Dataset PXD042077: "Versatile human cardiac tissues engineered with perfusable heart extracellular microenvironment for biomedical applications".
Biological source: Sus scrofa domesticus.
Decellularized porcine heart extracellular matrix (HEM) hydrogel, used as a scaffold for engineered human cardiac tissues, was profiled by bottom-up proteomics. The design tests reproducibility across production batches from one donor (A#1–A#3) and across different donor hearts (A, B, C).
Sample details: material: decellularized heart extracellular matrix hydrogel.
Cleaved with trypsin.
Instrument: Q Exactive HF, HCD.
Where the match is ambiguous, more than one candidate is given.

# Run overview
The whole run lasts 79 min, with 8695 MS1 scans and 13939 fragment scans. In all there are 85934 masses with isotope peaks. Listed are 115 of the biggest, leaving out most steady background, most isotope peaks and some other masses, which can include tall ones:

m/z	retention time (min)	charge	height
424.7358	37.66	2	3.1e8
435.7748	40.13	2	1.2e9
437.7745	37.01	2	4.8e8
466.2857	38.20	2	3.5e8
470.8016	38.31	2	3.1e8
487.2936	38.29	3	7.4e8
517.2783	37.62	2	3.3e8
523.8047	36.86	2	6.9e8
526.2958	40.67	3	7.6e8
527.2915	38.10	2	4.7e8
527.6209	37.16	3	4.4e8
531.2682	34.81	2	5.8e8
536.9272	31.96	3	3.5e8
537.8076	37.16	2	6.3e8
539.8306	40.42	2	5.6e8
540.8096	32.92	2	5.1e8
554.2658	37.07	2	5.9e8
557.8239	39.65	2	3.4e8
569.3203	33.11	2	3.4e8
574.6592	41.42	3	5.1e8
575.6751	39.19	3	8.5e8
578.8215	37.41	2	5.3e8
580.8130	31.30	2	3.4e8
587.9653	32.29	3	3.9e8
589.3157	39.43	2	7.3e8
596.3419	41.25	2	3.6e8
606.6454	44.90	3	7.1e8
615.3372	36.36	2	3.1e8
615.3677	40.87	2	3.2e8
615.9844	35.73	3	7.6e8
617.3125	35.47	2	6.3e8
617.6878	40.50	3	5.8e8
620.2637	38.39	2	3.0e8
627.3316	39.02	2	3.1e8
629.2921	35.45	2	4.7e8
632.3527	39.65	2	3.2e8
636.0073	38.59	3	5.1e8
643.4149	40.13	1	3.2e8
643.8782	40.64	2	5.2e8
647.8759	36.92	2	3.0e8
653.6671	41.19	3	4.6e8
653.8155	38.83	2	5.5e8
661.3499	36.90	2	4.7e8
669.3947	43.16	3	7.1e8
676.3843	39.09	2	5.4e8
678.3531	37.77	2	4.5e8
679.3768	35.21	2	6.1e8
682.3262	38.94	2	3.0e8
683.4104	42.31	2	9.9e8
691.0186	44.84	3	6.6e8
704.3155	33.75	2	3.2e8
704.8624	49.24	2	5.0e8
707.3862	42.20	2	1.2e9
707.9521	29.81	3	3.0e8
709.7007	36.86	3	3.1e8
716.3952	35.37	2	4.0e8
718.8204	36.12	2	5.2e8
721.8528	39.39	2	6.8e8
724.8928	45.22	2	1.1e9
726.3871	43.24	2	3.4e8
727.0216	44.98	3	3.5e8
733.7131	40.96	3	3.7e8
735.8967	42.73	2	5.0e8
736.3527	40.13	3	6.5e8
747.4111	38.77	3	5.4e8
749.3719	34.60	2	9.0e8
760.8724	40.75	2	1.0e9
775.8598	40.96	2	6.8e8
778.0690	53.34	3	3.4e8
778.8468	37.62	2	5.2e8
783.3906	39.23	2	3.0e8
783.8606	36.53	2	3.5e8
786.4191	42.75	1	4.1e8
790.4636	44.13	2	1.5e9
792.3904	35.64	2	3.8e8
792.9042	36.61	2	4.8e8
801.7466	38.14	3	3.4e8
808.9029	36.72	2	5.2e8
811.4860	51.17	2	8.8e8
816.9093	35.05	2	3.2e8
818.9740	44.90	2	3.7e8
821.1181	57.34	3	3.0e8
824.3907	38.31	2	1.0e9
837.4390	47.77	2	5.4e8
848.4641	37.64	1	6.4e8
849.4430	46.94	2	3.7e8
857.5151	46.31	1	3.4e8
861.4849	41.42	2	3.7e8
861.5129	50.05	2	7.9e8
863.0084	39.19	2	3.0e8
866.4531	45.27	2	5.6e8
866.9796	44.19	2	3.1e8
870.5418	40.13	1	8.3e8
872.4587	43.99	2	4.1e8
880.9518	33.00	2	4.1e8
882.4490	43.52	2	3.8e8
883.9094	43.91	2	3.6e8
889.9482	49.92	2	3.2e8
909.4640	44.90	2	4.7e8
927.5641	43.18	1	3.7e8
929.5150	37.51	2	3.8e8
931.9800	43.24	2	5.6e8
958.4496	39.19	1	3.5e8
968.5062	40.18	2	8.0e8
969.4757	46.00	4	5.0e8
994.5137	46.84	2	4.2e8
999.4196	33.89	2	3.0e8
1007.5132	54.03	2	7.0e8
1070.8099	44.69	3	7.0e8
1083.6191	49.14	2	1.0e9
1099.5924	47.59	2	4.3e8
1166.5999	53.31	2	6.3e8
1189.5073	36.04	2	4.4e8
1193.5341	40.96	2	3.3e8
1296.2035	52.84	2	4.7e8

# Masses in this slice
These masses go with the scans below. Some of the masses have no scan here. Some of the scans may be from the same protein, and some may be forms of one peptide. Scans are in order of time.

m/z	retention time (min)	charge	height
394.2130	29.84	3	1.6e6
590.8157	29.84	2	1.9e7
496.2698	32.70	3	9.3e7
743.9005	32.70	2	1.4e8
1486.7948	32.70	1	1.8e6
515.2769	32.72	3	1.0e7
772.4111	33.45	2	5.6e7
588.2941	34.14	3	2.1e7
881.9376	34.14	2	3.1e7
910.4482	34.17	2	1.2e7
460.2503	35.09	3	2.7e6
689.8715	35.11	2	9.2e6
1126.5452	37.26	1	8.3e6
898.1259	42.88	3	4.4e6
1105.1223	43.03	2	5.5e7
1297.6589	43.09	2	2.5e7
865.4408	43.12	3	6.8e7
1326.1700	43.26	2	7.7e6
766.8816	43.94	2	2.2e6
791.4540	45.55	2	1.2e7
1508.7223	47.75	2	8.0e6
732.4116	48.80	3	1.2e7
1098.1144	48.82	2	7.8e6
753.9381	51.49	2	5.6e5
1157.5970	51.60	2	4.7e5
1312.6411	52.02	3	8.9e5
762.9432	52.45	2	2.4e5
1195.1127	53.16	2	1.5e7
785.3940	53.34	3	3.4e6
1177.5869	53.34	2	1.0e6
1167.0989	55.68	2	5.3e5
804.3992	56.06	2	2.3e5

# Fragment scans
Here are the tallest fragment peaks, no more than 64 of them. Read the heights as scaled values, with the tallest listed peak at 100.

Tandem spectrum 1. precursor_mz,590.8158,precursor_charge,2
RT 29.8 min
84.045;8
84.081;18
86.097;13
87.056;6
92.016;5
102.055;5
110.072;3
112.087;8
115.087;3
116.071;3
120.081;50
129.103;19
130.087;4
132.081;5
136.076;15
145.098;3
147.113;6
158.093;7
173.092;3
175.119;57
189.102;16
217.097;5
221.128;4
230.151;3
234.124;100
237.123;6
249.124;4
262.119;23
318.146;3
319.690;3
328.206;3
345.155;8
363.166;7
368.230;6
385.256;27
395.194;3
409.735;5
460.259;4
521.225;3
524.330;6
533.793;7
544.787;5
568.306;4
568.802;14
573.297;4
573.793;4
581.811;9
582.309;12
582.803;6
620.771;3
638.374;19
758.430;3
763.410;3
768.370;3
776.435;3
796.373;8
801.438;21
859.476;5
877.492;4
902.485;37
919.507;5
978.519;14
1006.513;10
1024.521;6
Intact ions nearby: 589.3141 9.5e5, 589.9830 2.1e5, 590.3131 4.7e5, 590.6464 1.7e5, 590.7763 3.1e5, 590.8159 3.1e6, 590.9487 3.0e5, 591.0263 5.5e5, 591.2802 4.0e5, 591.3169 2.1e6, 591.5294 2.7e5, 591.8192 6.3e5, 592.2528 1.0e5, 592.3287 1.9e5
Ions assigned:
234.124 → a2
175.119 → y1
120.081 → F immonium
902.485 → y7-NH3
385.256 → y3
262.119 → b2
801.438 → y6-NH3
638.374 → y5-NH3
136.076 → Y immonium
978.519 → a8
86.097 → L/I immonium
582.309 → precursor-H2O^2 isotope
1006.513 → b8
581.811 → precursor-H2O^2
796.373 → b6
112.087 → R-NH3 immonium
345.155 → b3-H2O
363.166 → b3
533.793 → y8^2
158.093 → y1-NH3
368.230 → y3-NH3
87.056 → a1
524.330 → y4-NH3
919.507 → y7
409.735 → y6^2
460.259 → y7^2
221.128 → internal-FT-CO
249.124 → internal-FT
328.206 → y5^2
319.690 → y5-NH3^2
Leading candidate: (+57.02)-GFTYNRPLR
Estimated confidence: 90%
Other candidates: none

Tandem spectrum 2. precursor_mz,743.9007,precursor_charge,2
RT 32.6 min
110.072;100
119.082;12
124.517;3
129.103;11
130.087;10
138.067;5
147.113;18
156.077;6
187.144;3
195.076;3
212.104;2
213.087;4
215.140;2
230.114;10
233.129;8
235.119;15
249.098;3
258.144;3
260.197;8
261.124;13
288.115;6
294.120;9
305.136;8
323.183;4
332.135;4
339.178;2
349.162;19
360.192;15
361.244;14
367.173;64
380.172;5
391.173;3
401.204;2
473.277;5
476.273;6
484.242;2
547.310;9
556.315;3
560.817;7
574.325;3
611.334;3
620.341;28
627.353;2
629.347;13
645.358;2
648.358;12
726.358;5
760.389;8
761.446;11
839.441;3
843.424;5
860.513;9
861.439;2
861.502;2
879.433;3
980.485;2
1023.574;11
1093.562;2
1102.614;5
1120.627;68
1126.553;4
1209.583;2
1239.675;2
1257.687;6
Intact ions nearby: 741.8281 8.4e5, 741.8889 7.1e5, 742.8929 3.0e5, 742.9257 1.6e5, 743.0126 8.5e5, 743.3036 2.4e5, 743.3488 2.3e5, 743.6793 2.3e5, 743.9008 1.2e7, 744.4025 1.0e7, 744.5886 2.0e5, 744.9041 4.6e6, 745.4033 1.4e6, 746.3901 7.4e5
Ions assigned:
110.072 → H immonium
1120.627 → y10
367.173 → b3
620.341 → y11-H2O^2
349.162 → b3-H2O
147.113 → y1
235.119 → internal-HP
360.192 → internal-PYV
361.244 → y3
629.347 → y11^2
261.124 → internal-PY
648.358 → y6
1023.574 → y9
129.103 → y1-H2O
761.446 → y7
230.114 → b2
130.087 → y1-NH3
547.310 → y5
860.513 → y8
260.197 → y2
233.129 → internal-PY-CO
560.817 → y10^2
476.273 → y4
1257.687 → y11
726.358 → b6
473.277 → internal-PYVL
1102.614 → y10-H2O
1126.553 → b10
213.087 → b2-NH3
839.441 → b7
574.325 → internal-PYVLT
187.144 → internal-LT-CO
1239.675 → y11-H2O
1209.583 → b11-H2O
212.104 → b2-H2O
645.358 → internal-PYVLTA
401.204 → internal-LTAD
215.140 → internal-LT
339.178 → a3
Leading candidate: TQHPYVLTADTLK
Estimated confidence: 99%
Other candidates: none

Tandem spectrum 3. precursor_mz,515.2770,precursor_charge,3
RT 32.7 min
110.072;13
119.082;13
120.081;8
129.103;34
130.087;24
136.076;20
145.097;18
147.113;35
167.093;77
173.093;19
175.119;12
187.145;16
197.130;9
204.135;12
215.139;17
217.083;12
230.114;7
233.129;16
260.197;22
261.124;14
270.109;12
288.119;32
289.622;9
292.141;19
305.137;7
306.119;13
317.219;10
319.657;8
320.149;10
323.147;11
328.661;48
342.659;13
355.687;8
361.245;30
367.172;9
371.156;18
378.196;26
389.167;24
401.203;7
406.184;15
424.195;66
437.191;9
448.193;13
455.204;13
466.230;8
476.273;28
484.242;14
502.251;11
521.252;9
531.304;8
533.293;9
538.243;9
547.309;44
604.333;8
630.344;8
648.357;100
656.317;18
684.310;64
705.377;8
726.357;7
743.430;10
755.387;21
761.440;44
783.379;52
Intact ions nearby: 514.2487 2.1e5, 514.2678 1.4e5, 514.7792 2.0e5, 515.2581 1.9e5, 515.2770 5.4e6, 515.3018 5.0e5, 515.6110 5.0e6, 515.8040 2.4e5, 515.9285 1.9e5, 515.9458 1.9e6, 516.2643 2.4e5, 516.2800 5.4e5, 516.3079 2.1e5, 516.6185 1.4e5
Ions assigned:
648.357 → y6
424.195 → b3
684.310 → b5
783.379 → b6
547.309 → y5
761.440 → y7
147.113 → y1
129.103 → y1-H2O
288.119 → internal-TAD
361.245 → y3
476.273 → y4
130.087 → y1-NH3
389.167 → internal-TADT
260.197 → y2
755.387 → a6
136.076 → Y immonium
173.093 → internal-TA
656.317 → a5
145.097 → internal-TA-CO
215.139 → internal-LT
187.145 → internal-LT-CO
233.129 → internal-PY-CO
406.184 → b3-H2O
261.124 → internal-PY
342.659 → b5^2
110.072 → H immonium
270.109 → b2-NH3
217.083 → internal-DT
743.430 → y7-H2O
521.252 → b4
197.130 → internal-LT-H2O
630.344 → y6-H2O
401.203 → internal-LTAD
Leading candidate: (+57.02)-TQHPYVLTADTLK
Estimated confidence: 40%
Other candidates: TQH(+57.02)PYVLTADTLK [30%]; something unlisted [30%]
Localization is not certain.

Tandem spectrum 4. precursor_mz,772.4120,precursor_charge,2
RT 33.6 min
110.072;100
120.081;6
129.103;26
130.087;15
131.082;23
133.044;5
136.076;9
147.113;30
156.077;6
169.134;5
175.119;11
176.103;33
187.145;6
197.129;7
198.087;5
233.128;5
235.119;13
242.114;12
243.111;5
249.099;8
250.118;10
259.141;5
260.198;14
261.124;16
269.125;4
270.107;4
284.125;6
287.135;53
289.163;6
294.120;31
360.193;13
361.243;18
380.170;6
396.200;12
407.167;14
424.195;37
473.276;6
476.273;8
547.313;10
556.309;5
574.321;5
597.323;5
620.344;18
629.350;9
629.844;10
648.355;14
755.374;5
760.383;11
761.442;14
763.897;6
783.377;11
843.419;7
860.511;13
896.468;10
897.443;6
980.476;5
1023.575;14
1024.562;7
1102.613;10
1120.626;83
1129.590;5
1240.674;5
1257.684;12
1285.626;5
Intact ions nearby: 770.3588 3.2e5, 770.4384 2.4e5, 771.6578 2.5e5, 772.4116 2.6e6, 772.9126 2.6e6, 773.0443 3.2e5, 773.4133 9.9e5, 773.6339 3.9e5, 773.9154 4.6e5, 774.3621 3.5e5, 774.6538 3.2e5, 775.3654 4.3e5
Relative to scan 2, this peptide measures about 57.02 Da heavier. Shared peaks include that scan's y5, y6, y7, y8, y9, y10, y11 and y11^2. Shifted by that mass: that scan's b2 to 287.135, b3 to 424.195, b6 to 783.377, b7 to 896.468.
Ions assigned:
110.072 → H immonium
1120.626 → y10
287.135 → b2
424.195 → b3
147.113 → y1
129.103 → y1-H2O
131.082 → a1
620.344 → y11-H2O^2
361.243 → y3
261.124 → internal-PY
130.087 → y1-NH3
648.355 → y6
1023.575 → y9
260.198 → y2
407.167 → b3-NH3
761.442 → y7
360.193 → internal-PYV
860.511 → y8
235.119 → internal-HP
1257.684 → y11
396.200 → a3
783.377 → b6
1102.613 → y10-H2O
896.468 → b7
547.313 → y5
629.350 → y11^2
136.076 → Y immonium
476.273 → y4
763.897 → precursor-NH3^2
473.276 → internal-PYVL
574.321 → internal-PYVLT
233.128 → internal-PY-CO
259.141 → a2
980.476 → b8-NH3
269.125 → b2-H2O
270.107 → b2-NH3
Leading candidate: (+57.02)-TQHPYVLTADTLK
Estimated confidence: 75%
Other candidates: something unlisted [25%]

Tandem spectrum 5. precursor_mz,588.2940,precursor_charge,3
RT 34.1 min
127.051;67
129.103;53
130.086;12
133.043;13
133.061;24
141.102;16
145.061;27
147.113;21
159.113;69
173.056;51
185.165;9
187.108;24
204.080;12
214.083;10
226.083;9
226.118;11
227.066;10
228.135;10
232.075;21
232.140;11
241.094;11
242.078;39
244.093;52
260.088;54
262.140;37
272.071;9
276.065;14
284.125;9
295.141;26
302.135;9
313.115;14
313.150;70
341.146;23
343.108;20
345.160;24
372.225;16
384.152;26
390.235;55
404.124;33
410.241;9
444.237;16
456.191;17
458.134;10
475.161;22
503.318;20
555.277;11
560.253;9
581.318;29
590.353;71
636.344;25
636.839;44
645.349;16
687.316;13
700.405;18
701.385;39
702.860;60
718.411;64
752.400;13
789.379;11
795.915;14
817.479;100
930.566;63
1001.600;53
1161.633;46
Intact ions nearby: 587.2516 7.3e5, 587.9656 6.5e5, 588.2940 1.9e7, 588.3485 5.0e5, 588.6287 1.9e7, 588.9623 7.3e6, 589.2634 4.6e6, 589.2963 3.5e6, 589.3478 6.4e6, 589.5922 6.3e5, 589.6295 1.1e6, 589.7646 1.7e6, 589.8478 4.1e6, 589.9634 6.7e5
Ions assigned:
817.479 → y7
590.353 → y5
718.411 → y6
930.566 → y8
702.860 → y12^2
390.235 → y3
260.088 → b3
1001.600 → y9
129.103 → y1-H2O
244.093 → internal-DQ
173.056 → b2
1161.633 → y10
636.839 → y11-NH3^2
242.078 → b3-H2O
701.385 → y6-NH3
262.140 → y2
404.124 → internal-DQC(+57.02)
581.318 → y10^2
145.061 → a2
636.344 → y11-H2O^2
345.160 → internal-C(+57.02)AL
187.108 → y3-NH3^2
341.146 → b4-H2O
475.161 → internal-DQC(+57.02)A
147.113 → y1
232.075 → internal-C(+57.02)A
503.318 → y4
700.405 → y6-H2O
645.349 → y11^2
372.225 → y3-H2O
795.915 → y14^2
133.043 → C(cam) immonium
752.400 → y13^2
204.080 → internal-C(+57.02)A-CO
130.086 → y1-NH3
228.135 → internal-VQ
302.135 → internal-DSV
284.125 → internal-DSV-H2O
Leading candidate: GDSVDQC(+57.02)ALVQSIKDK
Estimated confidence: 99%
Other candidates: none

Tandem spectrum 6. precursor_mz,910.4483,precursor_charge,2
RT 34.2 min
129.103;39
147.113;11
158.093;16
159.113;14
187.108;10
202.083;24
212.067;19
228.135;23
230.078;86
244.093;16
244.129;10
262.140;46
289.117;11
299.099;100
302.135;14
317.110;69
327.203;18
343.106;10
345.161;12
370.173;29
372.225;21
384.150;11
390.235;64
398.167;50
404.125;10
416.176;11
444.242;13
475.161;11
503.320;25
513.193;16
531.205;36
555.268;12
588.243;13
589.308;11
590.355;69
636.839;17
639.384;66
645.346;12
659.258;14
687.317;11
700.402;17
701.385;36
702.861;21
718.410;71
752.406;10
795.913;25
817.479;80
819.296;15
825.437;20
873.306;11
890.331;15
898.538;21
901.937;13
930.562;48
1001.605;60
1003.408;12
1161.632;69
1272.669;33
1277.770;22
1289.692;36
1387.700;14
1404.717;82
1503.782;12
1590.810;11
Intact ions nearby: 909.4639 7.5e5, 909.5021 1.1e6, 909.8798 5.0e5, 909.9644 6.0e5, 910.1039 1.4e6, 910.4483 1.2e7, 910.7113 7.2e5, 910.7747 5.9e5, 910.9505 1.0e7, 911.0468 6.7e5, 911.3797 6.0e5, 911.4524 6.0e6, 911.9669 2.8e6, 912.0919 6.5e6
Relative to scan 5, this peptide measures about 57.02 Da heavier. Shared peaks include scan 5's y6, y7, y8, y9, y10, y11^2, y12^2 and y14^2. Shifted by that mass: that scan's b2 to 230.078, b3 to 317.110.
Ions assigned:
299.099 → b3-H2O
230.078 → b2
1404.717 → y12
817.479 → y7
718.410 → y6
317.110 → b3
1161.632 → y10
590.355 → y5
390.235 → y3
1001.605 → y9
398.167 → b4-H2O
930.562 → y8
262.140 → y2
129.103 → y1-H2O
701.385 → y6-NH3
531.205 → b5
1289.692 → y11
1272.669 → y11-NH3
503.320 → y4
795.913 → y14^2
202.083 → a2
228.135 → internal-VQ
372.225 → y3-H2O
702.861 → y12^2
212.067 → b2-H2O
636.839 → y11-NH3^2
700.402 → y6-H2O
513.193 → b5-H2O
244.093 → internal-DQ
890.331 → b8
819.296 → b7
302.135 → internal-DSV
159.113 → internal-SV-CO
659.258 → b6
1387.700 → y12-NH3
901.937 → precursor-NH3^2
1003.408 → b9
1503.782 → y13
345.161 → internal-C(+57.02)AL
645.346 → y11^2
416.176 → b4
873.306 → b8-NH3
475.161 → internal-DQC(+57.02)A
289.117 → a3
147.113 → y1
1590.810 → y14
404.125 → internal-DQC(+57.02)
187.108 → internal-SV
244.129 → y2-H2O
Leading candidate: (+57.02)-GDSVDQC(+57.02)ALVQSIKDK
Estimated confidence: 70%
Other candidates: something unlisted [30%]

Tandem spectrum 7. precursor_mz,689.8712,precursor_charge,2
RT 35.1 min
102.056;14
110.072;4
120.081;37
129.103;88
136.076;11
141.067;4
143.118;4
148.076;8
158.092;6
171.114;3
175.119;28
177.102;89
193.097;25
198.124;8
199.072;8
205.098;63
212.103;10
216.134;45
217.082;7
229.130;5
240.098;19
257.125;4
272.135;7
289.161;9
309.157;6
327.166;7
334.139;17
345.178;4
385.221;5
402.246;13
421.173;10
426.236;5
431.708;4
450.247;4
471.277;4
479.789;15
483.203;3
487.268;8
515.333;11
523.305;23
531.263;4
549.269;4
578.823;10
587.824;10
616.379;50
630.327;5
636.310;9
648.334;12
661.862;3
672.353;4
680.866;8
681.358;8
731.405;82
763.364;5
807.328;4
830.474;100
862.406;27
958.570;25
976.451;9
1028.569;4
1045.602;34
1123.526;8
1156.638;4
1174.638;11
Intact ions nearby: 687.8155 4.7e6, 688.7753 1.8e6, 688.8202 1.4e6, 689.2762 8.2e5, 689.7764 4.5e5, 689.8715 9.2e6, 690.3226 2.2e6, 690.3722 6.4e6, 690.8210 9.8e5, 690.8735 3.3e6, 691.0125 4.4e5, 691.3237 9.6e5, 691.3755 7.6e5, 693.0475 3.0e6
Ions assigned:
830.474 → y7
177.102 → a2
731.405 → y6
205.098 → b2
616.379 → y5
216.134 → internal-SK
120.081 → F immonium
1045.602 → y9
175.119 → y1
958.570 → y8
523.305 → y9^2
334.139 → b3
479.789 → y8^2
102.056 → E immonium
402.246 → y3
648.334 → b6
515.333 → y4
1174.638 → y10
421.173 → b4
587.824 → y10^2
578.823 → y10-H2O^2
289.161 → y2
198.124 → internal-SK-H2O
681.358 → precursor-NH3^2
680.866 → precursor-H2O^2
199.072 → internal-ES-H2O
217.082 → internal-ES
327.166 → internal-ESK-H2O
272.135 → y2-NH3
158.092 → y1-NH3
630.327 → b6-H2O
385.221 → y3-NH3
763.364 → b7
549.269 → b5
345.178 → internal-ESK
1028.569 → y9-NH3
471.277 → y8-NH3^2
1156.638 → y10-H2O
531.263 → b5-H2O
Leading candidate: GFESKVDTILNR
Estimated confidence: 99%
Other candidates: none

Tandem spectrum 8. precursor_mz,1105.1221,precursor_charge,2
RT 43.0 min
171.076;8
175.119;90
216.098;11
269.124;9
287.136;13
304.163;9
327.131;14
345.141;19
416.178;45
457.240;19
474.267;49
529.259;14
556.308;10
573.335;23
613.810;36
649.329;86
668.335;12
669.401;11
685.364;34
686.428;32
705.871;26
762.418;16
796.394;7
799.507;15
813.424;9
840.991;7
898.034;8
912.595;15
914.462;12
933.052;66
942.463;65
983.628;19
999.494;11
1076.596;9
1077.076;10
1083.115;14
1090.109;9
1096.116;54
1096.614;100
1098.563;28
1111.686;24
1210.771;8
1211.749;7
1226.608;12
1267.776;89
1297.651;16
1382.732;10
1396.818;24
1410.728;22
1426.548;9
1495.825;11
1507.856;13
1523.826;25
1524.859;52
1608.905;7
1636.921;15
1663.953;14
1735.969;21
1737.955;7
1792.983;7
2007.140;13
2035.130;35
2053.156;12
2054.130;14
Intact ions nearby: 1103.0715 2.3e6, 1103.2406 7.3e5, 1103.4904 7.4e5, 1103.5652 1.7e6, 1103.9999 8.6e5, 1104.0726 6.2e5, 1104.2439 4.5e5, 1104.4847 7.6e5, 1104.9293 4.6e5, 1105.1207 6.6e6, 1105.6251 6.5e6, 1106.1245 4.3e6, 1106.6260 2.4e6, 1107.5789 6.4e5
Ions assigned:
1096.614 → precursor-NH3^2
175.119 → y1
1267.776 → y12
649.329 → b12^2
933.052 → y17^2
942.463 → b8
1096.116 → precursor-H2O^2
1524.859 → y14
474.267 → y4
416.178 → b4
613.810 → b11^2
2035.130 → b19
685.364 → b6
686.428 → y6
1098.563 → b10
705.871 → b13^2
1523.826 → b14
1396.818 → y13
1111.686 → y10
573.335 → y5
1410.728 → b13
1735.969 → b16
457.240 → y4-NH3
983.628 → y9
345.141 → b3
1297.651 → b12
762.418 → b14^2
912.595 → y8
1636.921 → b15
799.507 → y7
327.131 → b3-H2O
1663.953 → y15-NH3
529.259 → b5
1507.856 → y14-NH3
287.136 → y2-NH3
668.335 → b6-NH3
1226.608 → b11
999.494 → b9
669.401 → y6-NH3
216.098 → b2
1495.825 → a14
556.308 → y5-NH3
1382.732 → a13
304.163 → y2
813.424 → b7
1210.771 → y11
796.394 → b7-NH3
1608.905 → a15
840.991 → y15^2
1792.983 → b17
Leading candidate: (+57.02)-ASEALRQEGVQALILVGLER
Estimated confidence: 75%
Other candidates: something unlisted [25%]

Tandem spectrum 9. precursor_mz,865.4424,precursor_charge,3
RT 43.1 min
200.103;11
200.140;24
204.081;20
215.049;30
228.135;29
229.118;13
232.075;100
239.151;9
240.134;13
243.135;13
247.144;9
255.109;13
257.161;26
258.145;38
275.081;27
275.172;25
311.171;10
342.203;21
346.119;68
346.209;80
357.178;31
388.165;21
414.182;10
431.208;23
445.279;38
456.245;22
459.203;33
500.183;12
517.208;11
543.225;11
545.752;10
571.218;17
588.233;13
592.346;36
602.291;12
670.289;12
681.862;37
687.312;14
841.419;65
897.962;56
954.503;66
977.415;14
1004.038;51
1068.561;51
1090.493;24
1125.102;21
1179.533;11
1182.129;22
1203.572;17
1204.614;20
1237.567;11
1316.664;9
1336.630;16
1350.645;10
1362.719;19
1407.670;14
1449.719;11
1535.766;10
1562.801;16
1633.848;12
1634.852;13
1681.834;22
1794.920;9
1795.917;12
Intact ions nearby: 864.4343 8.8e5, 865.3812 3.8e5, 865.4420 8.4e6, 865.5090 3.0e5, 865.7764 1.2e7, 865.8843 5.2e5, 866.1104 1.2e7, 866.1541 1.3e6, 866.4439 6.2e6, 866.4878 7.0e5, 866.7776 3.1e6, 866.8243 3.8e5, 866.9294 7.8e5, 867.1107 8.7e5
Ions assigned:
232.075 → b2
346.209 → y3
346.119 → b3
954.503 → y17^2
841.419 → y15^2
897.962 → y16^2
1068.561 → y19^2
1004.038 → y18^2
258.145 → y2-NH3
445.279 → y4
681.862 → y12^2
592.346 → y5
459.203 → b4
357.178 → internal-NLE
228.135 → internal-NL
275.081 → internal-C(+57.02)N
257.161 → y2-H2O
275.172 → y2
200.140 → internal-NL-CO
431.208 → a4
1182.129 → y21^2
1681.834 → y15
456.245 → internal-NLEV
1125.102 → y20^2
342.203 → internal-LEV
388.165 → internal-C(+57.02)NL
204.081 → a2
1362.719 → y12
571.218 → b5-NH3
687.312 → b6
243.135 → internal-LE
229.118 → internal-EV
670.289 → b6-NH3
1795.917 → y16 isotope
517.208 → internal-C(+57.02)NLE
200.103 → internal-AQ
247.144 → internal-FV
1794.920 → y16
Leading candidate: AC(+57.02)NLEVILGFDGSRDQNIFVAQK
Estimated confidence: 99%
Other candidates: none

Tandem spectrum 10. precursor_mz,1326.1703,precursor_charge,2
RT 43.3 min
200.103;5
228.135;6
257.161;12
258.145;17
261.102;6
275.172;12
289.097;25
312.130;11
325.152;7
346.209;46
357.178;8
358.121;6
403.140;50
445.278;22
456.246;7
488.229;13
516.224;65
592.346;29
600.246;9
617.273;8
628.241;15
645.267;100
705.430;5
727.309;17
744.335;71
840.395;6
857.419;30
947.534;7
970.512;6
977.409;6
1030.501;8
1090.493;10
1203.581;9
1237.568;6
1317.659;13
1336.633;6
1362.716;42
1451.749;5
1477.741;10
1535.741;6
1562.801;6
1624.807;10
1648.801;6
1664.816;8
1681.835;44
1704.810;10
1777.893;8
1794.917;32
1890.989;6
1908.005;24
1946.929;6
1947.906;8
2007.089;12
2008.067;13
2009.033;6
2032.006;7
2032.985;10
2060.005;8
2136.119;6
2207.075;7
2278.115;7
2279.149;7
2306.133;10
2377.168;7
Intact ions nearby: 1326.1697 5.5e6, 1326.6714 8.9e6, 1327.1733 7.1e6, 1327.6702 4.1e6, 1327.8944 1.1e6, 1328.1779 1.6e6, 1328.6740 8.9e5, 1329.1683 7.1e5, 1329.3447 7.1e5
Relative to scan 9, the neutral mass is about 57.02 Da heavier. The peaks in common include that scan's y2, y3, y4, y5, y12, y15 and y16. Shifted by that mass: that scan's b2 to 289.097, b3 to 403.140, b4 to 516.224, b6 to 744.335.
Ions assigned:
645.267 → b5
744.335 → b6
516.224 → b4
403.140 → b3
346.209 → y3
1681.835 → y15
1362.716 → y12
1794.917 → y16
857.419 → b7
592.346 → y5
289.097 → b2
1908.005 → y17
445.278 → y4
727.309 → b6-NH3
258.145 → y2-NH3
628.241 → b5-NH3
1317.659 → precursor-NH3^2
488.229 → a4
275.172 → y2
257.161 → y2-H2O
2306.133 → b20
1704.810 → b15
1477.741 → y13
1624.807 → y14
617.273 → a5
2060.005 → b18
1664.816 → y15-NH3
357.178 → internal-NLE
1777.893 → y16-NH3
1030.501 → b18^2
2032.006 → a18
947.534 → y8
456.246 → internal-NLEV
2207.075 → b19
2377.168 → b21
840.395 → b7-NH3
2136.119 → y19
228.135 → internal-NL
261.102 → a2
970.512 → b8
1890.989 → y17-NH3
705.430 → y6
200.103 → internal-AQ
Leading candidate: (+57.02)-AC(+57.02)NLEVILGFDGSRDQNIFVAQK
Estimated confidence: 85%
Other candidates: something unlisted [15%]

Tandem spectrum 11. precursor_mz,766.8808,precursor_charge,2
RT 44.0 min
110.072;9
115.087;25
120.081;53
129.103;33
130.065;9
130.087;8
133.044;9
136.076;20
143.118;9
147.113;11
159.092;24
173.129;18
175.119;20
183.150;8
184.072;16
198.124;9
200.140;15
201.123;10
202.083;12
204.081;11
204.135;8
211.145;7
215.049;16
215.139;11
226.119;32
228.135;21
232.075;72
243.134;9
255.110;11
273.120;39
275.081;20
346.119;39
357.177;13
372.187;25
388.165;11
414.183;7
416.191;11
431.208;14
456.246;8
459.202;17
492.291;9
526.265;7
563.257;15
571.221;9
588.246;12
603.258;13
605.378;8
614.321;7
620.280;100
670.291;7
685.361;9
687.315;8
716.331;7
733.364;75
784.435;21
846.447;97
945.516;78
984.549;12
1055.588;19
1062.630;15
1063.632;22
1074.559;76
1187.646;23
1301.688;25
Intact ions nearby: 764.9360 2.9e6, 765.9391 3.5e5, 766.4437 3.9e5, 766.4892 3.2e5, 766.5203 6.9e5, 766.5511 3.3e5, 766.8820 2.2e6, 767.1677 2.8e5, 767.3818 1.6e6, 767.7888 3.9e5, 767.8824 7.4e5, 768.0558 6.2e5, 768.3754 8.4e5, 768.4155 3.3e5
Relative to scan 9, this peptide measures about 1061.56 Da lighter. Shared peaks include that scan's b2, b3, b4 and b6. Moved by the same mass: that scan's y15 to 620.280 (y6 here), y16 to 733.364 (y7 here).
Ions assigned:
620.280 → y6
846.447 → y8
945.516 → y9
1074.559 → y10
733.364 → y7
232.075 → b2
120.081 → F immonium
346.119 → b3
1301.688 → y12
1187.646 → y11
228.135 → internal-NL
275.081 → internal-C(+57.02)N
175.119 → y1
459.202 → b4
563.257 → y5
200.140 → internal-NL-CO
431.208 → a4
603.258 → y6-NH3
357.177 → internal-NLE
588.246 → b5
215.139 → internal-LE-CO
416.191 → y4
204.081 → a2
388.165 → internal-C(+57.02)NL
571.221 → b5-NH3
133.044 → C(cam) immonium
243.134 → internal-LE
687.315 → b6
456.246 → internal-NLEV
670.291 → b6-NH3
716.331 → y7-NH3
Leading candidate: AC(+57.02)NLEVILGFD(-18.01)GSR
Estimated confidence: 80%
Other candidates: AC(+57.02)NLEVILGFDGS(-18.01)R [10%]
Localization is not certain.

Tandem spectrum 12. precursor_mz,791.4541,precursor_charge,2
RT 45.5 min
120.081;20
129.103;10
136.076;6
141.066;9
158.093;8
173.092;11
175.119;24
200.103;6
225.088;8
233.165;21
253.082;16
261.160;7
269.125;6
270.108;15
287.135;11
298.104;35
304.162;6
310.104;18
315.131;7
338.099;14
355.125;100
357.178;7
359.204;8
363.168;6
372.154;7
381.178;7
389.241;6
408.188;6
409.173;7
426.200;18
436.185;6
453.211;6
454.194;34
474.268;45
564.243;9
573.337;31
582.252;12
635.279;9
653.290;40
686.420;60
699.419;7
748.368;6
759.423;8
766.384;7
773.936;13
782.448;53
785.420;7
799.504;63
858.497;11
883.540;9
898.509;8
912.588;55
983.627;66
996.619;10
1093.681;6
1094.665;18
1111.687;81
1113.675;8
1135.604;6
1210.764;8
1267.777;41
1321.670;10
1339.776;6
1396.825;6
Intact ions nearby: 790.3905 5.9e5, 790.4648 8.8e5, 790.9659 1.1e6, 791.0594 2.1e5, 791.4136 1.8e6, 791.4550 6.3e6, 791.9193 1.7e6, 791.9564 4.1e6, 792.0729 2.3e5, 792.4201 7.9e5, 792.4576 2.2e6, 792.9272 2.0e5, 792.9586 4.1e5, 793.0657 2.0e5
Ions assigned:
355.125 → b3-NH3
1111.687 → y10
983.627 → y9
799.504 → y7
686.420 → y6
912.588 → y8
782.448 → precursor-H2O^2
474.268 → y4
1267.777 → y12
653.290 → b6-NH3
298.104 → b2-NH3
454.194 → b4-NH3
573.337 → y5
175.119 → y1
1094.665 → y10-NH3
582.252 → b5-NH3
287.135 → a2
1210.764 → y11
158.093 → y1-NH3
372.154 → b3
315.131 → b2
766.384 → b7-NH3
453.211 → b4-H2O
304.162 → y2
1093.681 → y10-H2O
200.103 → internal-QA
Leading candidate: QE(+57.02)GVQALILVGLER
Estimated confidence: 45%
Other candidates: (+57.02)-QEGVQALILVGLER [5%]; something unlisted [50%]
Localization is not certain.

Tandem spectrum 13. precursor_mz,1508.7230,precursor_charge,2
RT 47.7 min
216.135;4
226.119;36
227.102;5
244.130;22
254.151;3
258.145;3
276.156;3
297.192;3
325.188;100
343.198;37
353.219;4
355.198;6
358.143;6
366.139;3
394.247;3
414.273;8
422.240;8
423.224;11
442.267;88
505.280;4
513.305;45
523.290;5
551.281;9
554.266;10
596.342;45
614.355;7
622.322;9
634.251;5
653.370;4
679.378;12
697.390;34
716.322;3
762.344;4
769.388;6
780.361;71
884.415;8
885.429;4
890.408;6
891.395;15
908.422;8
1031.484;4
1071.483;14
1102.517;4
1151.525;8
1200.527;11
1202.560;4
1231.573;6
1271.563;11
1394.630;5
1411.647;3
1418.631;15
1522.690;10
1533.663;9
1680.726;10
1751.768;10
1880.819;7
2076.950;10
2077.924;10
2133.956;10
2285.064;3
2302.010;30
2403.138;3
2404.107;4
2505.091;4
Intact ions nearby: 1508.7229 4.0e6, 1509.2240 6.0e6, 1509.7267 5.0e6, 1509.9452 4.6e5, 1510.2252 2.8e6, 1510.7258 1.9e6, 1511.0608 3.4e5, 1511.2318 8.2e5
Ions assigned:
325.188 → b3-H2O
442.267 → b4
780.361 → y6
596.342 → b6-H2O
513.305 → b5
343.198 → b3
226.119 → b2-H2O
697.390 → b7-H2O
244.130 → b2
1418.631 → y11
891.395 → y7-NH3
1071.483 → y8
1200.527 → y9
1271.563 → y10
423.224 → y3
554.266 → y4
1751.768 → y14
2133.956 → y18
1680.726 → y13
551.281 → internal-PAGPVE
1533.663 → y12
908.422 → y7
414.273 → a4
422.240 → internal-PAGPV
1151.525 → y20^2
1880.819 → y15
614.355 → b6
890.408 → y7-H2O
358.143 → internal-PEM
227.102 → internal-PE
762.344 → y6-H2O
216.135 → a2
258.145 → y2-H2O
254.151 → internal-GPV
276.156 → y2
Leading candidate: (+57.02)-VSVVATTPAGPVEAFDFAEYQPEMFEK
Estimated confidence: 75%
Other candidates: something unlisted [25%]

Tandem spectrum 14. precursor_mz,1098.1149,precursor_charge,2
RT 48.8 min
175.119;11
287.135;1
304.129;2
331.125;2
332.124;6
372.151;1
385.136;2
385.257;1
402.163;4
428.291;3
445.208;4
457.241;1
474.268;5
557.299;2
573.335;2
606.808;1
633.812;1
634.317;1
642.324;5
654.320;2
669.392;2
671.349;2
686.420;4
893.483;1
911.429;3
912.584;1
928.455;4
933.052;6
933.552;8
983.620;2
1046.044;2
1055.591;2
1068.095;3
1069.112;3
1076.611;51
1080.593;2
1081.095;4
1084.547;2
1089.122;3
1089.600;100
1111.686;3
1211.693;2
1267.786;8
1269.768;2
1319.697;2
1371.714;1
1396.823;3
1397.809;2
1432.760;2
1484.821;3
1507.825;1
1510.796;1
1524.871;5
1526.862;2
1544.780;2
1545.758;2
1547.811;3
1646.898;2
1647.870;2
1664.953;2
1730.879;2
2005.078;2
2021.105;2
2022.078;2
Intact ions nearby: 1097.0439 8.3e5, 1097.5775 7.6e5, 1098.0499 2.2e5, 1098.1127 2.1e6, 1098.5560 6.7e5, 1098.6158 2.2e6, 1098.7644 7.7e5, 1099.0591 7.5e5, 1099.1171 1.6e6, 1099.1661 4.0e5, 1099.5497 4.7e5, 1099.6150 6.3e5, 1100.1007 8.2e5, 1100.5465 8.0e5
Ions assigned:
1089.600 → precursor-NH3^2
175.119 → y1
1267.786 → y12
933.552 → y17^2 isotope
933.052 → y17^2
1524.871 → y14
642.324 → b12^2
474.268 → y4
928.455 → b8
686.420 → y6
402.163 → b4
1396.823 → y13
911.429 → b8-NH3
1089.122 → precursor-H2O^2
1111.686 → y10
331.125 → b3
671.349 → b6
654.320 → b6-NH3
669.392 → y6-NH3
573.335 → y5
1084.547 → b10
983.620 → y9
2021.105 → b19
912.584 → y8
634.317 → b12-NH3^2 isotope
1507.825 → y14-NH3
633.812 → b12-NH3^2
606.808 → b11^2
287.135 → y2-NH3
457.241 → y4-NH3
Leading candidate: (+43.01)-ASEALRQEGVQALILVGLER
Estimated confidence: 85%
Other candidates: something unlisted [15%]

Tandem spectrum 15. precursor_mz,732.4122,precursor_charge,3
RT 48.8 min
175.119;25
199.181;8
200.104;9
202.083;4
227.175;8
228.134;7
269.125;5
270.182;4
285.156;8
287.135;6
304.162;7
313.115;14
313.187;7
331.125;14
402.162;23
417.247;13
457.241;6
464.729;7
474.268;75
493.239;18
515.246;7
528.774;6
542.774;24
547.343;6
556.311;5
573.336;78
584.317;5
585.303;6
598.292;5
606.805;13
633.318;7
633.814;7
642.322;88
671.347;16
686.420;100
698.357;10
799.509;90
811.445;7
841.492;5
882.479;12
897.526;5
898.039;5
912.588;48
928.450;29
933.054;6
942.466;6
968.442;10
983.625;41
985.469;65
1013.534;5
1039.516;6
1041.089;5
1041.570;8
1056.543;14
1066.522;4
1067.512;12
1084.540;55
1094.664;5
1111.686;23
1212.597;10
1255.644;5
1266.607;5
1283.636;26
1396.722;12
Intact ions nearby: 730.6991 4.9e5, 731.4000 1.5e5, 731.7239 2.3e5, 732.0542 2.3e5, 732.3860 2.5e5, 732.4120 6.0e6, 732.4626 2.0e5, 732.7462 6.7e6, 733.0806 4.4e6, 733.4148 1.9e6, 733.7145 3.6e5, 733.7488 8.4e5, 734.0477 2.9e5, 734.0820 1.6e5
Same neutral mass as scan 14, at another charge and at about the same time. Recurring here: scan 14's y1, y4, y5, y6, y8, y9, y10 and y17^2.
Ions assigned:
686.420 → y6
799.509 → y7
642.322 → b12^2
573.336 → y5
474.268 → y4
985.469 → b9
1084.540 → b10
912.588 → y8
983.625 → y9
928.450 → b8
1283.636 → b12
175.119 → y1
542.774 → b10^2
402.162 → b4
1111.686 → y10
493.239 → b9^2
671.347 → b6
313.115 → b3-H2O
331.125 → b3
1056.543 → a10
606.805 → b11^2
417.247 → y3
1396.722 → b13
1067.512 → b10-NH3
1212.597 → b11
968.442 → b9-NH3
200.104 → internal-QA
227.175 → internal-LI
285.156 → internal-GVQ
199.181 → internal-LI-CO
633.814 → b12-NH3^2
515.246 → b5
464.729 → b8^2
633.318 → b12-H2O^2
228.134 → internal-VQ
304.162 → y2
313.187 → internal-QAL
933.054 → y17^2
457.241 → y4-NH3
287.135 → y2-NH3
547.343 → y10-H2O^2
1094.664 → y10-NH3
1041.089 → y19^2
1266.607 → b12-NH3
556.311 → y5-NH3
1255.644 → a12
598.292 → b11-NH3^2
202.083 → b2
270.182 → internal-LVG
1066.522 → b10-H2O
Leading candidate: (+43.01)-ASEALRQEGVQALILVGLER
Estimated confidence: 85%
Other candidates: something unlisted [15%]

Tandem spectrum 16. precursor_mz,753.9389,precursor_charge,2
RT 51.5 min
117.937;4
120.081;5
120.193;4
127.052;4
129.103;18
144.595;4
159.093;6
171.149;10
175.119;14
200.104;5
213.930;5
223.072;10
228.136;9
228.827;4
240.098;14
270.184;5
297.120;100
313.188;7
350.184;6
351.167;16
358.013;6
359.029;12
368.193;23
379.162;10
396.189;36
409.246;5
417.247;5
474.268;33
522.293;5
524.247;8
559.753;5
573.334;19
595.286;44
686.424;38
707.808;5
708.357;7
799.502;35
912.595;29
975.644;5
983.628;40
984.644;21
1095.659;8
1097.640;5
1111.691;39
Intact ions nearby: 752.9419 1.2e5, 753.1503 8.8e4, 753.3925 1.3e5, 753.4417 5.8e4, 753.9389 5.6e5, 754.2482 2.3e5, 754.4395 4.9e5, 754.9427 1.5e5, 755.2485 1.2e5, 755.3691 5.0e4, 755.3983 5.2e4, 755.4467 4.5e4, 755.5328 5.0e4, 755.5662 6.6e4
Relative to scan 15, this peptide measures about 688.35 Da lighter. Shared peaks include that scan's y3, y4, y5, y6, y7, y8, y9 and y10. Shifted by that mass: that scan's b8 to 240.098 (b2 here), b9 to 297.120 (b3 here), b10 to 396.189 (b4 here), b11 to 524.247 (b5 here), b12 to 595.286 (b6 here).
Ions assigned:
297.120 → b3
595.286 → b6
983.628 → y9
1111.691 → y10
686.424 → y6
396.189 → b4
799.502 → y7
474.268 → y4
912.595 → y8
368.193 → a4
573.334 → y5
175.119 → y1
240.098 → b2
223.072 → b2-NH3
379.162 → b4-NH3
228.136 → internal-VQ
524.247 → b5
313.188 → internal-QAL
200.104 → internal-QA
270.184 → internal-LVG
417.247 → y3
Leading candidate: QE(-18.01)GVQALILVGLER
Estimated confidence: 85%
Other candidates: something unlisted [15%]

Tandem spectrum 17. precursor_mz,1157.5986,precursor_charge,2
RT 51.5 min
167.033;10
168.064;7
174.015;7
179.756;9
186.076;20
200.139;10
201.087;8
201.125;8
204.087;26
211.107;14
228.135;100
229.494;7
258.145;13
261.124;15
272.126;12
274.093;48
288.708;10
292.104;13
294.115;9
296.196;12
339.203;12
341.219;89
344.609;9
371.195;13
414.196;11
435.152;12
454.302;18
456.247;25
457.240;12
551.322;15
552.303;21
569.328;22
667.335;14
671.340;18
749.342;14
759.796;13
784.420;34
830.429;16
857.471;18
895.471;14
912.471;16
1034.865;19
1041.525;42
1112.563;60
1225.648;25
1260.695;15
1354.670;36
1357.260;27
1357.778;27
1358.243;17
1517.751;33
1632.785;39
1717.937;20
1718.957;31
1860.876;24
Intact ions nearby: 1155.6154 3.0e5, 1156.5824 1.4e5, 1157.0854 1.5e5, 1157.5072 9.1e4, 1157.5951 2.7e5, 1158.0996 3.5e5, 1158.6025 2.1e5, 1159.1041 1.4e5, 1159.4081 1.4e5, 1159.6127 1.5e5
Ions assigned:
228.135 → b2
341.219 → b3
1112.563 → y10
1041.525 → y9
1632.785 → y14
1354.670 → y12
784.420 → y7
1517.751 → y13
1225.648 → y11
456.247 → internal-NLLD
1860.876 → y16
569.328 → b5
552.303 → b5-NH3
454.302 → b4
671.340 → y6
912.471 → y8
551.322 → b5-H2O
211.107 → b2-NH3
371.195 → internal-EQL
258.145 → y2-H2O
200.139 → a2
201.087 → internal-AE
Leading candidate: LNLLDLDYELAEQLD(-18.01)NIAEK
Estimated confidence: 70%
Other candidates: LNLLDLDYELAEQLDNIAE(-18.01)K [20%]
Localization is not certain.

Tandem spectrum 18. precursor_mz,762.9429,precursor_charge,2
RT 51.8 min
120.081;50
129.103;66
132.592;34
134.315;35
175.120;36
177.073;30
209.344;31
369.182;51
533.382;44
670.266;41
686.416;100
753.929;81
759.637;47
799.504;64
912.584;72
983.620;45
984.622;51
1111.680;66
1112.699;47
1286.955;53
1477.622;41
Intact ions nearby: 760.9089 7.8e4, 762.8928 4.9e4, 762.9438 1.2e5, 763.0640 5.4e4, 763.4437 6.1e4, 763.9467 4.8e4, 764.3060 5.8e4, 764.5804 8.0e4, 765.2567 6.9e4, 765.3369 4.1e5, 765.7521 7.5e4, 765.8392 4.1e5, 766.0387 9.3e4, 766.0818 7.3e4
Relative to scan 16, this peptide measures about 18.01 Da heavier. Recurring here: scan 16's y1, y6, y7, y8, y9 and y10.
Ions assigned:
686.416 → y6
753.929 → precursor-H2O^2
912.584 → y8
1111.680 → y10
799.504 → y7
984.622 → y9 isotope
983.620 → y9
175.120 → y1
Leading candidate: QEGVQALILVGLER
Estimated confidence: 90%
Other candidates: none

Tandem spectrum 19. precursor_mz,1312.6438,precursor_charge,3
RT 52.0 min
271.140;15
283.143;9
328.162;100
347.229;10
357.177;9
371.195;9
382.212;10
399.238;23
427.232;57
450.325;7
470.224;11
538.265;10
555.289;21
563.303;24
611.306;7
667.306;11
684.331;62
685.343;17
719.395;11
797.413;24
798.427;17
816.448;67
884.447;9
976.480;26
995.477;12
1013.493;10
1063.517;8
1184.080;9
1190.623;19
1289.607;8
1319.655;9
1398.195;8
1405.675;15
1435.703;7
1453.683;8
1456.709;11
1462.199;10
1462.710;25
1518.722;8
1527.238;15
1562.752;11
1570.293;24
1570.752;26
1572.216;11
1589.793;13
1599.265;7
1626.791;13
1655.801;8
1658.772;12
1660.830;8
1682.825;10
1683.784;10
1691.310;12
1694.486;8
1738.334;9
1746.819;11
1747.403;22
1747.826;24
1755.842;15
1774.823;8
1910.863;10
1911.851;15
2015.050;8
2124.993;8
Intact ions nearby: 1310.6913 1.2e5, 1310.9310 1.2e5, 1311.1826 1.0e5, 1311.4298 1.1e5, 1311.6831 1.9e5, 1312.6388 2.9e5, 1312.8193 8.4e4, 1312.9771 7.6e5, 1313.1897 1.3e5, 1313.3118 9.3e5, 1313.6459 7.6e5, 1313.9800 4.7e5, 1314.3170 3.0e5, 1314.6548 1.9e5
Ions assigned:
328.162 → b3
816.448 → y8
684.331 → b6
427.232 → b4
976.480 → y9
1462.710 → y26^2 isotope
563.303 → y5
797.413 → b7
399.238 → a4
555.289 → b5
1190.623 → y11
798.427 → y8-H2O
1911.851 → y17 isotope
271.140 → internal-GNV
1405.675 → y25^2
1626.791 → y29^2
1691.310 → y30^2
1658.772 → y15
995.477 → b9-H2O
667.306 → b6-NH3
1456.709 → y13
1746.819 → y31-NH3^2
719.395 → y7
470.224 → internal-PGVTD
347.229 → y3
1013.493 → b9
1910.863 → y17
538.265 → b5-NH3
1462.199 → y26^2
1184.080 → y21^2
371.195 → internal-QEL
884.447 → b8
357.177 → internal-VQE
1319.655 → y12
2124.993 → y19
1453.683 → b13-NH3
Leading candidate: (+57.02)-VGNVQELSELSEQVLETLHDAMHETLC(+57.02)PGVTDISK
Estimated confidence: 70%
Other candidates: something unlisted [30%]

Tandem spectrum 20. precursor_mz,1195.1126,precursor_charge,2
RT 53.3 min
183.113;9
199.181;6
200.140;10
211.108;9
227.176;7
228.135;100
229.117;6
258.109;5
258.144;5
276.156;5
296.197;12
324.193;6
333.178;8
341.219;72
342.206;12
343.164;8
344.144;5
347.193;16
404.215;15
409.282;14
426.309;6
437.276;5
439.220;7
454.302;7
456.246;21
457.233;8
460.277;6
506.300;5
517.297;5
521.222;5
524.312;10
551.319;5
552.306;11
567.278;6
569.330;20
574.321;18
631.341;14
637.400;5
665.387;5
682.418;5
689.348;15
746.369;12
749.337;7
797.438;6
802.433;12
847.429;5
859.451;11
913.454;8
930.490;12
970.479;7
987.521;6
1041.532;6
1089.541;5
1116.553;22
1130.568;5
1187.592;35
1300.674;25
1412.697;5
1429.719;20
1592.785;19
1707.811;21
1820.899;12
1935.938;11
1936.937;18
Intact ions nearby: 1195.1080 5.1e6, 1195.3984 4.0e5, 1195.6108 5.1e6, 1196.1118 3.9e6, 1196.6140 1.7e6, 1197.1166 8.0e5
Ions assigned:
228.135 → b2
341.219 → b3
1187.592 → y10
1300.674 → y11
1116.553 → y9
1707.811 → y14
456.246 → internal-NLLD
569.330 → b5
1429.719 → y12
1592.785 → y13
574.321 → y5
347.193 → y3
689.348 → y6
342.206 → internal-LLD
930.490 → y8
1820.899 → y15
802.433 → y7
552.306 → b5-NH3
200.140 → a2
211.108 → b2-NH3
343.164 → internal-LDN
457.233 → internal-LDLD
454.302 → b4
227.176 → internal-LL
460.277 → y4
229.117 → internal-LD
797.438 → b7
426.309 → a4
199.181 → internal-LL-CO
324.193 → b3-NH3
1089.541 → b9
258.144 → y2-H2O
551.319 → b5-H2O
258.109 → internal-AE(+57.02)
1412.697 → y12-NH3
276.156 → y2
665.387 → b6-NH3
344.144 → internal-DLD
682.418 → b6
521.222 → internal-LDYE
437.276 → b4-NH3
Leading candidate: LNLLDLDYELAE(+57.02)QLDNIAEK
Estimated confidence: 60%
Other candidates: LNLLDLDYELAEQLD(+57.02)NIAEK [10%]; something unlisted [30%]
Localization is not certain.

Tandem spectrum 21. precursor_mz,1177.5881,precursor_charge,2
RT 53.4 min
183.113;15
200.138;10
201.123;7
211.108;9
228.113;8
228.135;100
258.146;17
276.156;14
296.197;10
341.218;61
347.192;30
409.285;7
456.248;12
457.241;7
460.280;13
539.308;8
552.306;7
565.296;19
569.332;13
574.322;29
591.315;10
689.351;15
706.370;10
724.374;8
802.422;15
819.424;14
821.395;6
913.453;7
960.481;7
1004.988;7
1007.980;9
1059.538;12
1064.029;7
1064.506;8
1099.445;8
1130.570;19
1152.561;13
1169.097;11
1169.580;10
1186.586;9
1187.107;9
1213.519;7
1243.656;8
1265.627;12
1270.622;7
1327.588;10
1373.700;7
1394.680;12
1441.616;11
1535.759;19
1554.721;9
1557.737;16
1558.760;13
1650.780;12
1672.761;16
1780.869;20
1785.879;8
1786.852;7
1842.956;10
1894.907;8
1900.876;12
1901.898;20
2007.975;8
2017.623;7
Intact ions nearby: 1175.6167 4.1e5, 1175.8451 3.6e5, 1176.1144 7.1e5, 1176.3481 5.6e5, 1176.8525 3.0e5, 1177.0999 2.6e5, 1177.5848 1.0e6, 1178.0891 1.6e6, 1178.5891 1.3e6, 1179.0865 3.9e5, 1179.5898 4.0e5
Ions assigned:
228.135 → b2
341.218 → b3
347.192 → y3
574.322 → y5
1780.869 → b15
1130.570 → y10
258.146 → y2-H2O
1557.737 → y13
1672.761 → y14
689.351 → y6
802.422 → y7
276.156 → y2
569.332 → b5
460.280 → y4
1900.876 → y16
1394.680 → y12
456.248 → internal-NLLD
1059.538 → y9
1169.097 → precursor-NH3^2
200.138 → a2
211.108 → b2-NH3
1243.656 → y11
2007.975 → b17
1785.879 → y15
1894.907 → b16
1064.029 → y18^2
913.453 → y8-NH3
552.306 → b5-NH3
Leading candidate: LNLLDLDYELAEQLDNIAEK and a sodium ion in place of a proton (+21.982 Da), position not fixed by the fragments
Estimated confidence: 90%
Other candidates: none

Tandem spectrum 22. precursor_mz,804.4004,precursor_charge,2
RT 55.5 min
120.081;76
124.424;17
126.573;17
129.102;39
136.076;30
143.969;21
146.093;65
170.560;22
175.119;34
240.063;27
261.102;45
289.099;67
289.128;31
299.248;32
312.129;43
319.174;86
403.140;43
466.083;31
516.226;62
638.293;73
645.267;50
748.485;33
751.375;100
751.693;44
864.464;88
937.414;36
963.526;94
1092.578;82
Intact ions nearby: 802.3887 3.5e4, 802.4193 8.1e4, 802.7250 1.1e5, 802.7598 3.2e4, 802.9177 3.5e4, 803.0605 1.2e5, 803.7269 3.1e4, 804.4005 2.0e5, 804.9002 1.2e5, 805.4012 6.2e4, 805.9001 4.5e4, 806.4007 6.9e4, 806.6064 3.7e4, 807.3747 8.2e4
Compared with scan 10, the neutral mass is about 1043.54 Da lighter. Shared peaks include that scan's b2, b3, b4 and b5. Shifted by that mass: that scan's y12 to 319.174 (y3 here), y15 to 638.293 (y6 here), y16 to 751.375 (y7 here), y17 to 864.464 (y8 here), y19 to 1092.578 (y10 here).
Ions assigned:
751.375 → y7
963.526 → y9
864.464 → y8
319.174 → y3
1092.578 → y10
120.081 → F immonium
638.293 → y6
289.099 → b2
516.226 → b4
645.267 → b5
261.102 → a2
403.140 → b3
175.119 → y1
Leading candidate: (+57.02)-AC(+57.02)NLEVILGFDGSR
Estimated confidence: 90%
Other candidates: none

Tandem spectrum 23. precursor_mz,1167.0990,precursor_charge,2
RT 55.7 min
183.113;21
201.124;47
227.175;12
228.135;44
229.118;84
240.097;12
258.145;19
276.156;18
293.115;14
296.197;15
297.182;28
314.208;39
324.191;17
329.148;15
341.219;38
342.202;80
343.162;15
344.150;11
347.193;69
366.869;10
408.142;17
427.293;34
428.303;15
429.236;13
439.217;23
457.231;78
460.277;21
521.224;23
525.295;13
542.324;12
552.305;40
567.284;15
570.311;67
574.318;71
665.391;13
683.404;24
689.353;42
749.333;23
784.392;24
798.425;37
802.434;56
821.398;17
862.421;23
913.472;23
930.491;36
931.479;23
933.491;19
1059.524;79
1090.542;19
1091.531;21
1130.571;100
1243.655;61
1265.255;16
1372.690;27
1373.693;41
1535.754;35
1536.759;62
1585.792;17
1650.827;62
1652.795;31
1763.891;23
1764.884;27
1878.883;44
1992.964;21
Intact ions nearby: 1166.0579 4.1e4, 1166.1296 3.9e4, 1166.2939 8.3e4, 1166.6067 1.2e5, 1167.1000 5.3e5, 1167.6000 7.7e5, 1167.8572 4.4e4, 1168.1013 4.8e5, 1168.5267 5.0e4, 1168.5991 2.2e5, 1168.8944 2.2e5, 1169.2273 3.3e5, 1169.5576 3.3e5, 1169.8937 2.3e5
Relative to scan 21, the neutral mass is about 20.98 Da lighter. Shared peaks include scan 21's y3, y4, y5, y6, y7, y9, y10 and y11.
Ions assigned:
1130.571 → y10
229.118 → b2
342.202 → b3
1059.524 → y9
457.231 → internal-N(+0.98)LLD
574.318 → y5
347.193 → y3
570.311 → b5
1536.759 → y13 isotope
1243.655 → y11
802.434 → y7
201.124 → a2
228.135 → internal-NI
1878.883 → y16
689.353 → y6
1373.693 → y12 isotope
552.305 → b5-H2O
314.208 → a3
798.425 → b7
930.491 → y8
1535.754 → y13
1372.690 → y12
1764.884 → y15 isotope
683.404 → b6
913.472 → y8-NH3
521.224 → internal-LDYE
1763.891 → y15
460.277 → y4
1090.542 → b9
258.145 → y2-H2O
276.156 → y2
324.191 → b3-H2O
408.142 → internal-DYE
343.162 → internal-LDN
329.148 → internal-AEQ
293.115 → internal-YE
665.391 → b6-H2O
227.175 → internal-LL
Leading candidate: LN(+0.98)LLDLDYELAEQLDNIAEK
Estimated confidence: 80%
Other candidates: something unlisted [20%]

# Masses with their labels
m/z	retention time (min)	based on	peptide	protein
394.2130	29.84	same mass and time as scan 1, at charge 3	(+57.02)-GFTYNRPLR	COL6A3
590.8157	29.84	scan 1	(+57.02)-GFTYNRPLR	COL6A3
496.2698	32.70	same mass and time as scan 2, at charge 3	TQHPYVLTADTLK	COL6A3
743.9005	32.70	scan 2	TQHPYVLTADTLK	COL6A3
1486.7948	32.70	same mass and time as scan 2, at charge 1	TQHPYVLTADTLK	COL6A3
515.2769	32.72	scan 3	(+57.02)-TQHPYVLTADTLK (only a guess)	COL6A3, if the peptide is right
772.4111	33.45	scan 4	(+57.02)-TQHPYVLTADTLK (uncertain)	COL6A3, if the peptide is right
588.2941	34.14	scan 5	GDSVDQC(+57.02)ALVQSIKDK	COL6A3
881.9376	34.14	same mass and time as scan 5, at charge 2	GDSVDQC(+57.02)ALVQSIKDK	COL6A3
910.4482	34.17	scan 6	(+57.02)-GDSVDQC(+57.02)ALVQSIKDK (uncertain)	COL6A3, if the peptide is right
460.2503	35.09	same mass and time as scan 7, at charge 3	GFESKVDTILNR	COL6A3
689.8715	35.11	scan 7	GFESKVDTILNR	COL6A3
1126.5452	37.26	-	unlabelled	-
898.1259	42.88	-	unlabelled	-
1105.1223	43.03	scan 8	(+57.02)-ASEALRQEGVQALILVGLER (uncertain)	COL6A3, if the peptide is right
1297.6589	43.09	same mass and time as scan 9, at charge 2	AC(+57.02)NLEVILGFDGSRDQNIFVAQK	COL6A3
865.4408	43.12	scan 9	AC(+57.02)NLEVILGFDGSRDQNIFVAQK	COL6A3
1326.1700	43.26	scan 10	(+57.02)-AC(+57.02)NLEVILGFDGSRDQNIFVAQK	COL6A3
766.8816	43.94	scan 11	AC(+57.02)NLEVILGFD(-18.01)GSR (site uncertain)	COL6A3
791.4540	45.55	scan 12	QE(+57.02)GVQALILVGLER (only a guess)	COL6A3, if the peptide is right
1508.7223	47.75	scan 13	(+57.02)-VSVVATTPAGPVEAFDFAEYQPEMFEK (uncertain)	COL6A3, if the peptide is right
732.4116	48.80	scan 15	(+43.01)-ASEALRQEGVQALILVGLER	COL6A3
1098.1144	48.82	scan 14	(+43.01)-ASEALRQEGVQALILVGLER	COL6A3
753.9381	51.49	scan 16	QE(-18.01)GVQALILVGLER	COL6A3
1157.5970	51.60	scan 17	LNLLDLDYELAEQLD(-18.01)NIAEK (site uncertain)	COL6A3
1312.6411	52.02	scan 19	(+57.02)-VGNVQELSELSEQVLETLHDAMHETLC(+57.02)PGVTDISK (uncertain)	COL6A3, if the peptide is right
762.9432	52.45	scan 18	QEGVQALILVGLER	COL6A3
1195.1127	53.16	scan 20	LNLLDLDYELAE(+57.02)QLDNIAEK (uncertain)	COL6A3, if the peptide is right
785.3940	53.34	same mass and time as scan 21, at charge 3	LNLLDLDYELAEQLDNIAEK and a sodium ion in place of a proton (+21.982 Da), position not fixed by the fragments	COL6A3
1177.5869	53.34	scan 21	LNLLDLDYELAEQLDNIAEK plus a sodium ion in place of a proton (+21.982 Da), site not determined	COL6A3
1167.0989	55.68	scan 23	LN(+0.98)LLDLDYELAEQLDNIAEK (uncertain)	COL6A3, if the peptide is right
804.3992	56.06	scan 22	(+57.02)-AC(+57.02)NLEVILGFDGSR	COL6A3

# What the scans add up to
- Scans 1, 2, 5, 7, 9, 10, 11, 14, 15, 16, 17, 18, 21 and 22: 9 peptides of Collagen alpha-3(VI) chain (COL6A3, A0A8D0XST9). These scans cover residues 1833-1867, 1918-1930, 1964-1983, 1998-2026 and 2370-2385 of its 3191 residues. Scans 3, 4, 6, 8, 12, 13, 19, 20 and 23 may belong here too.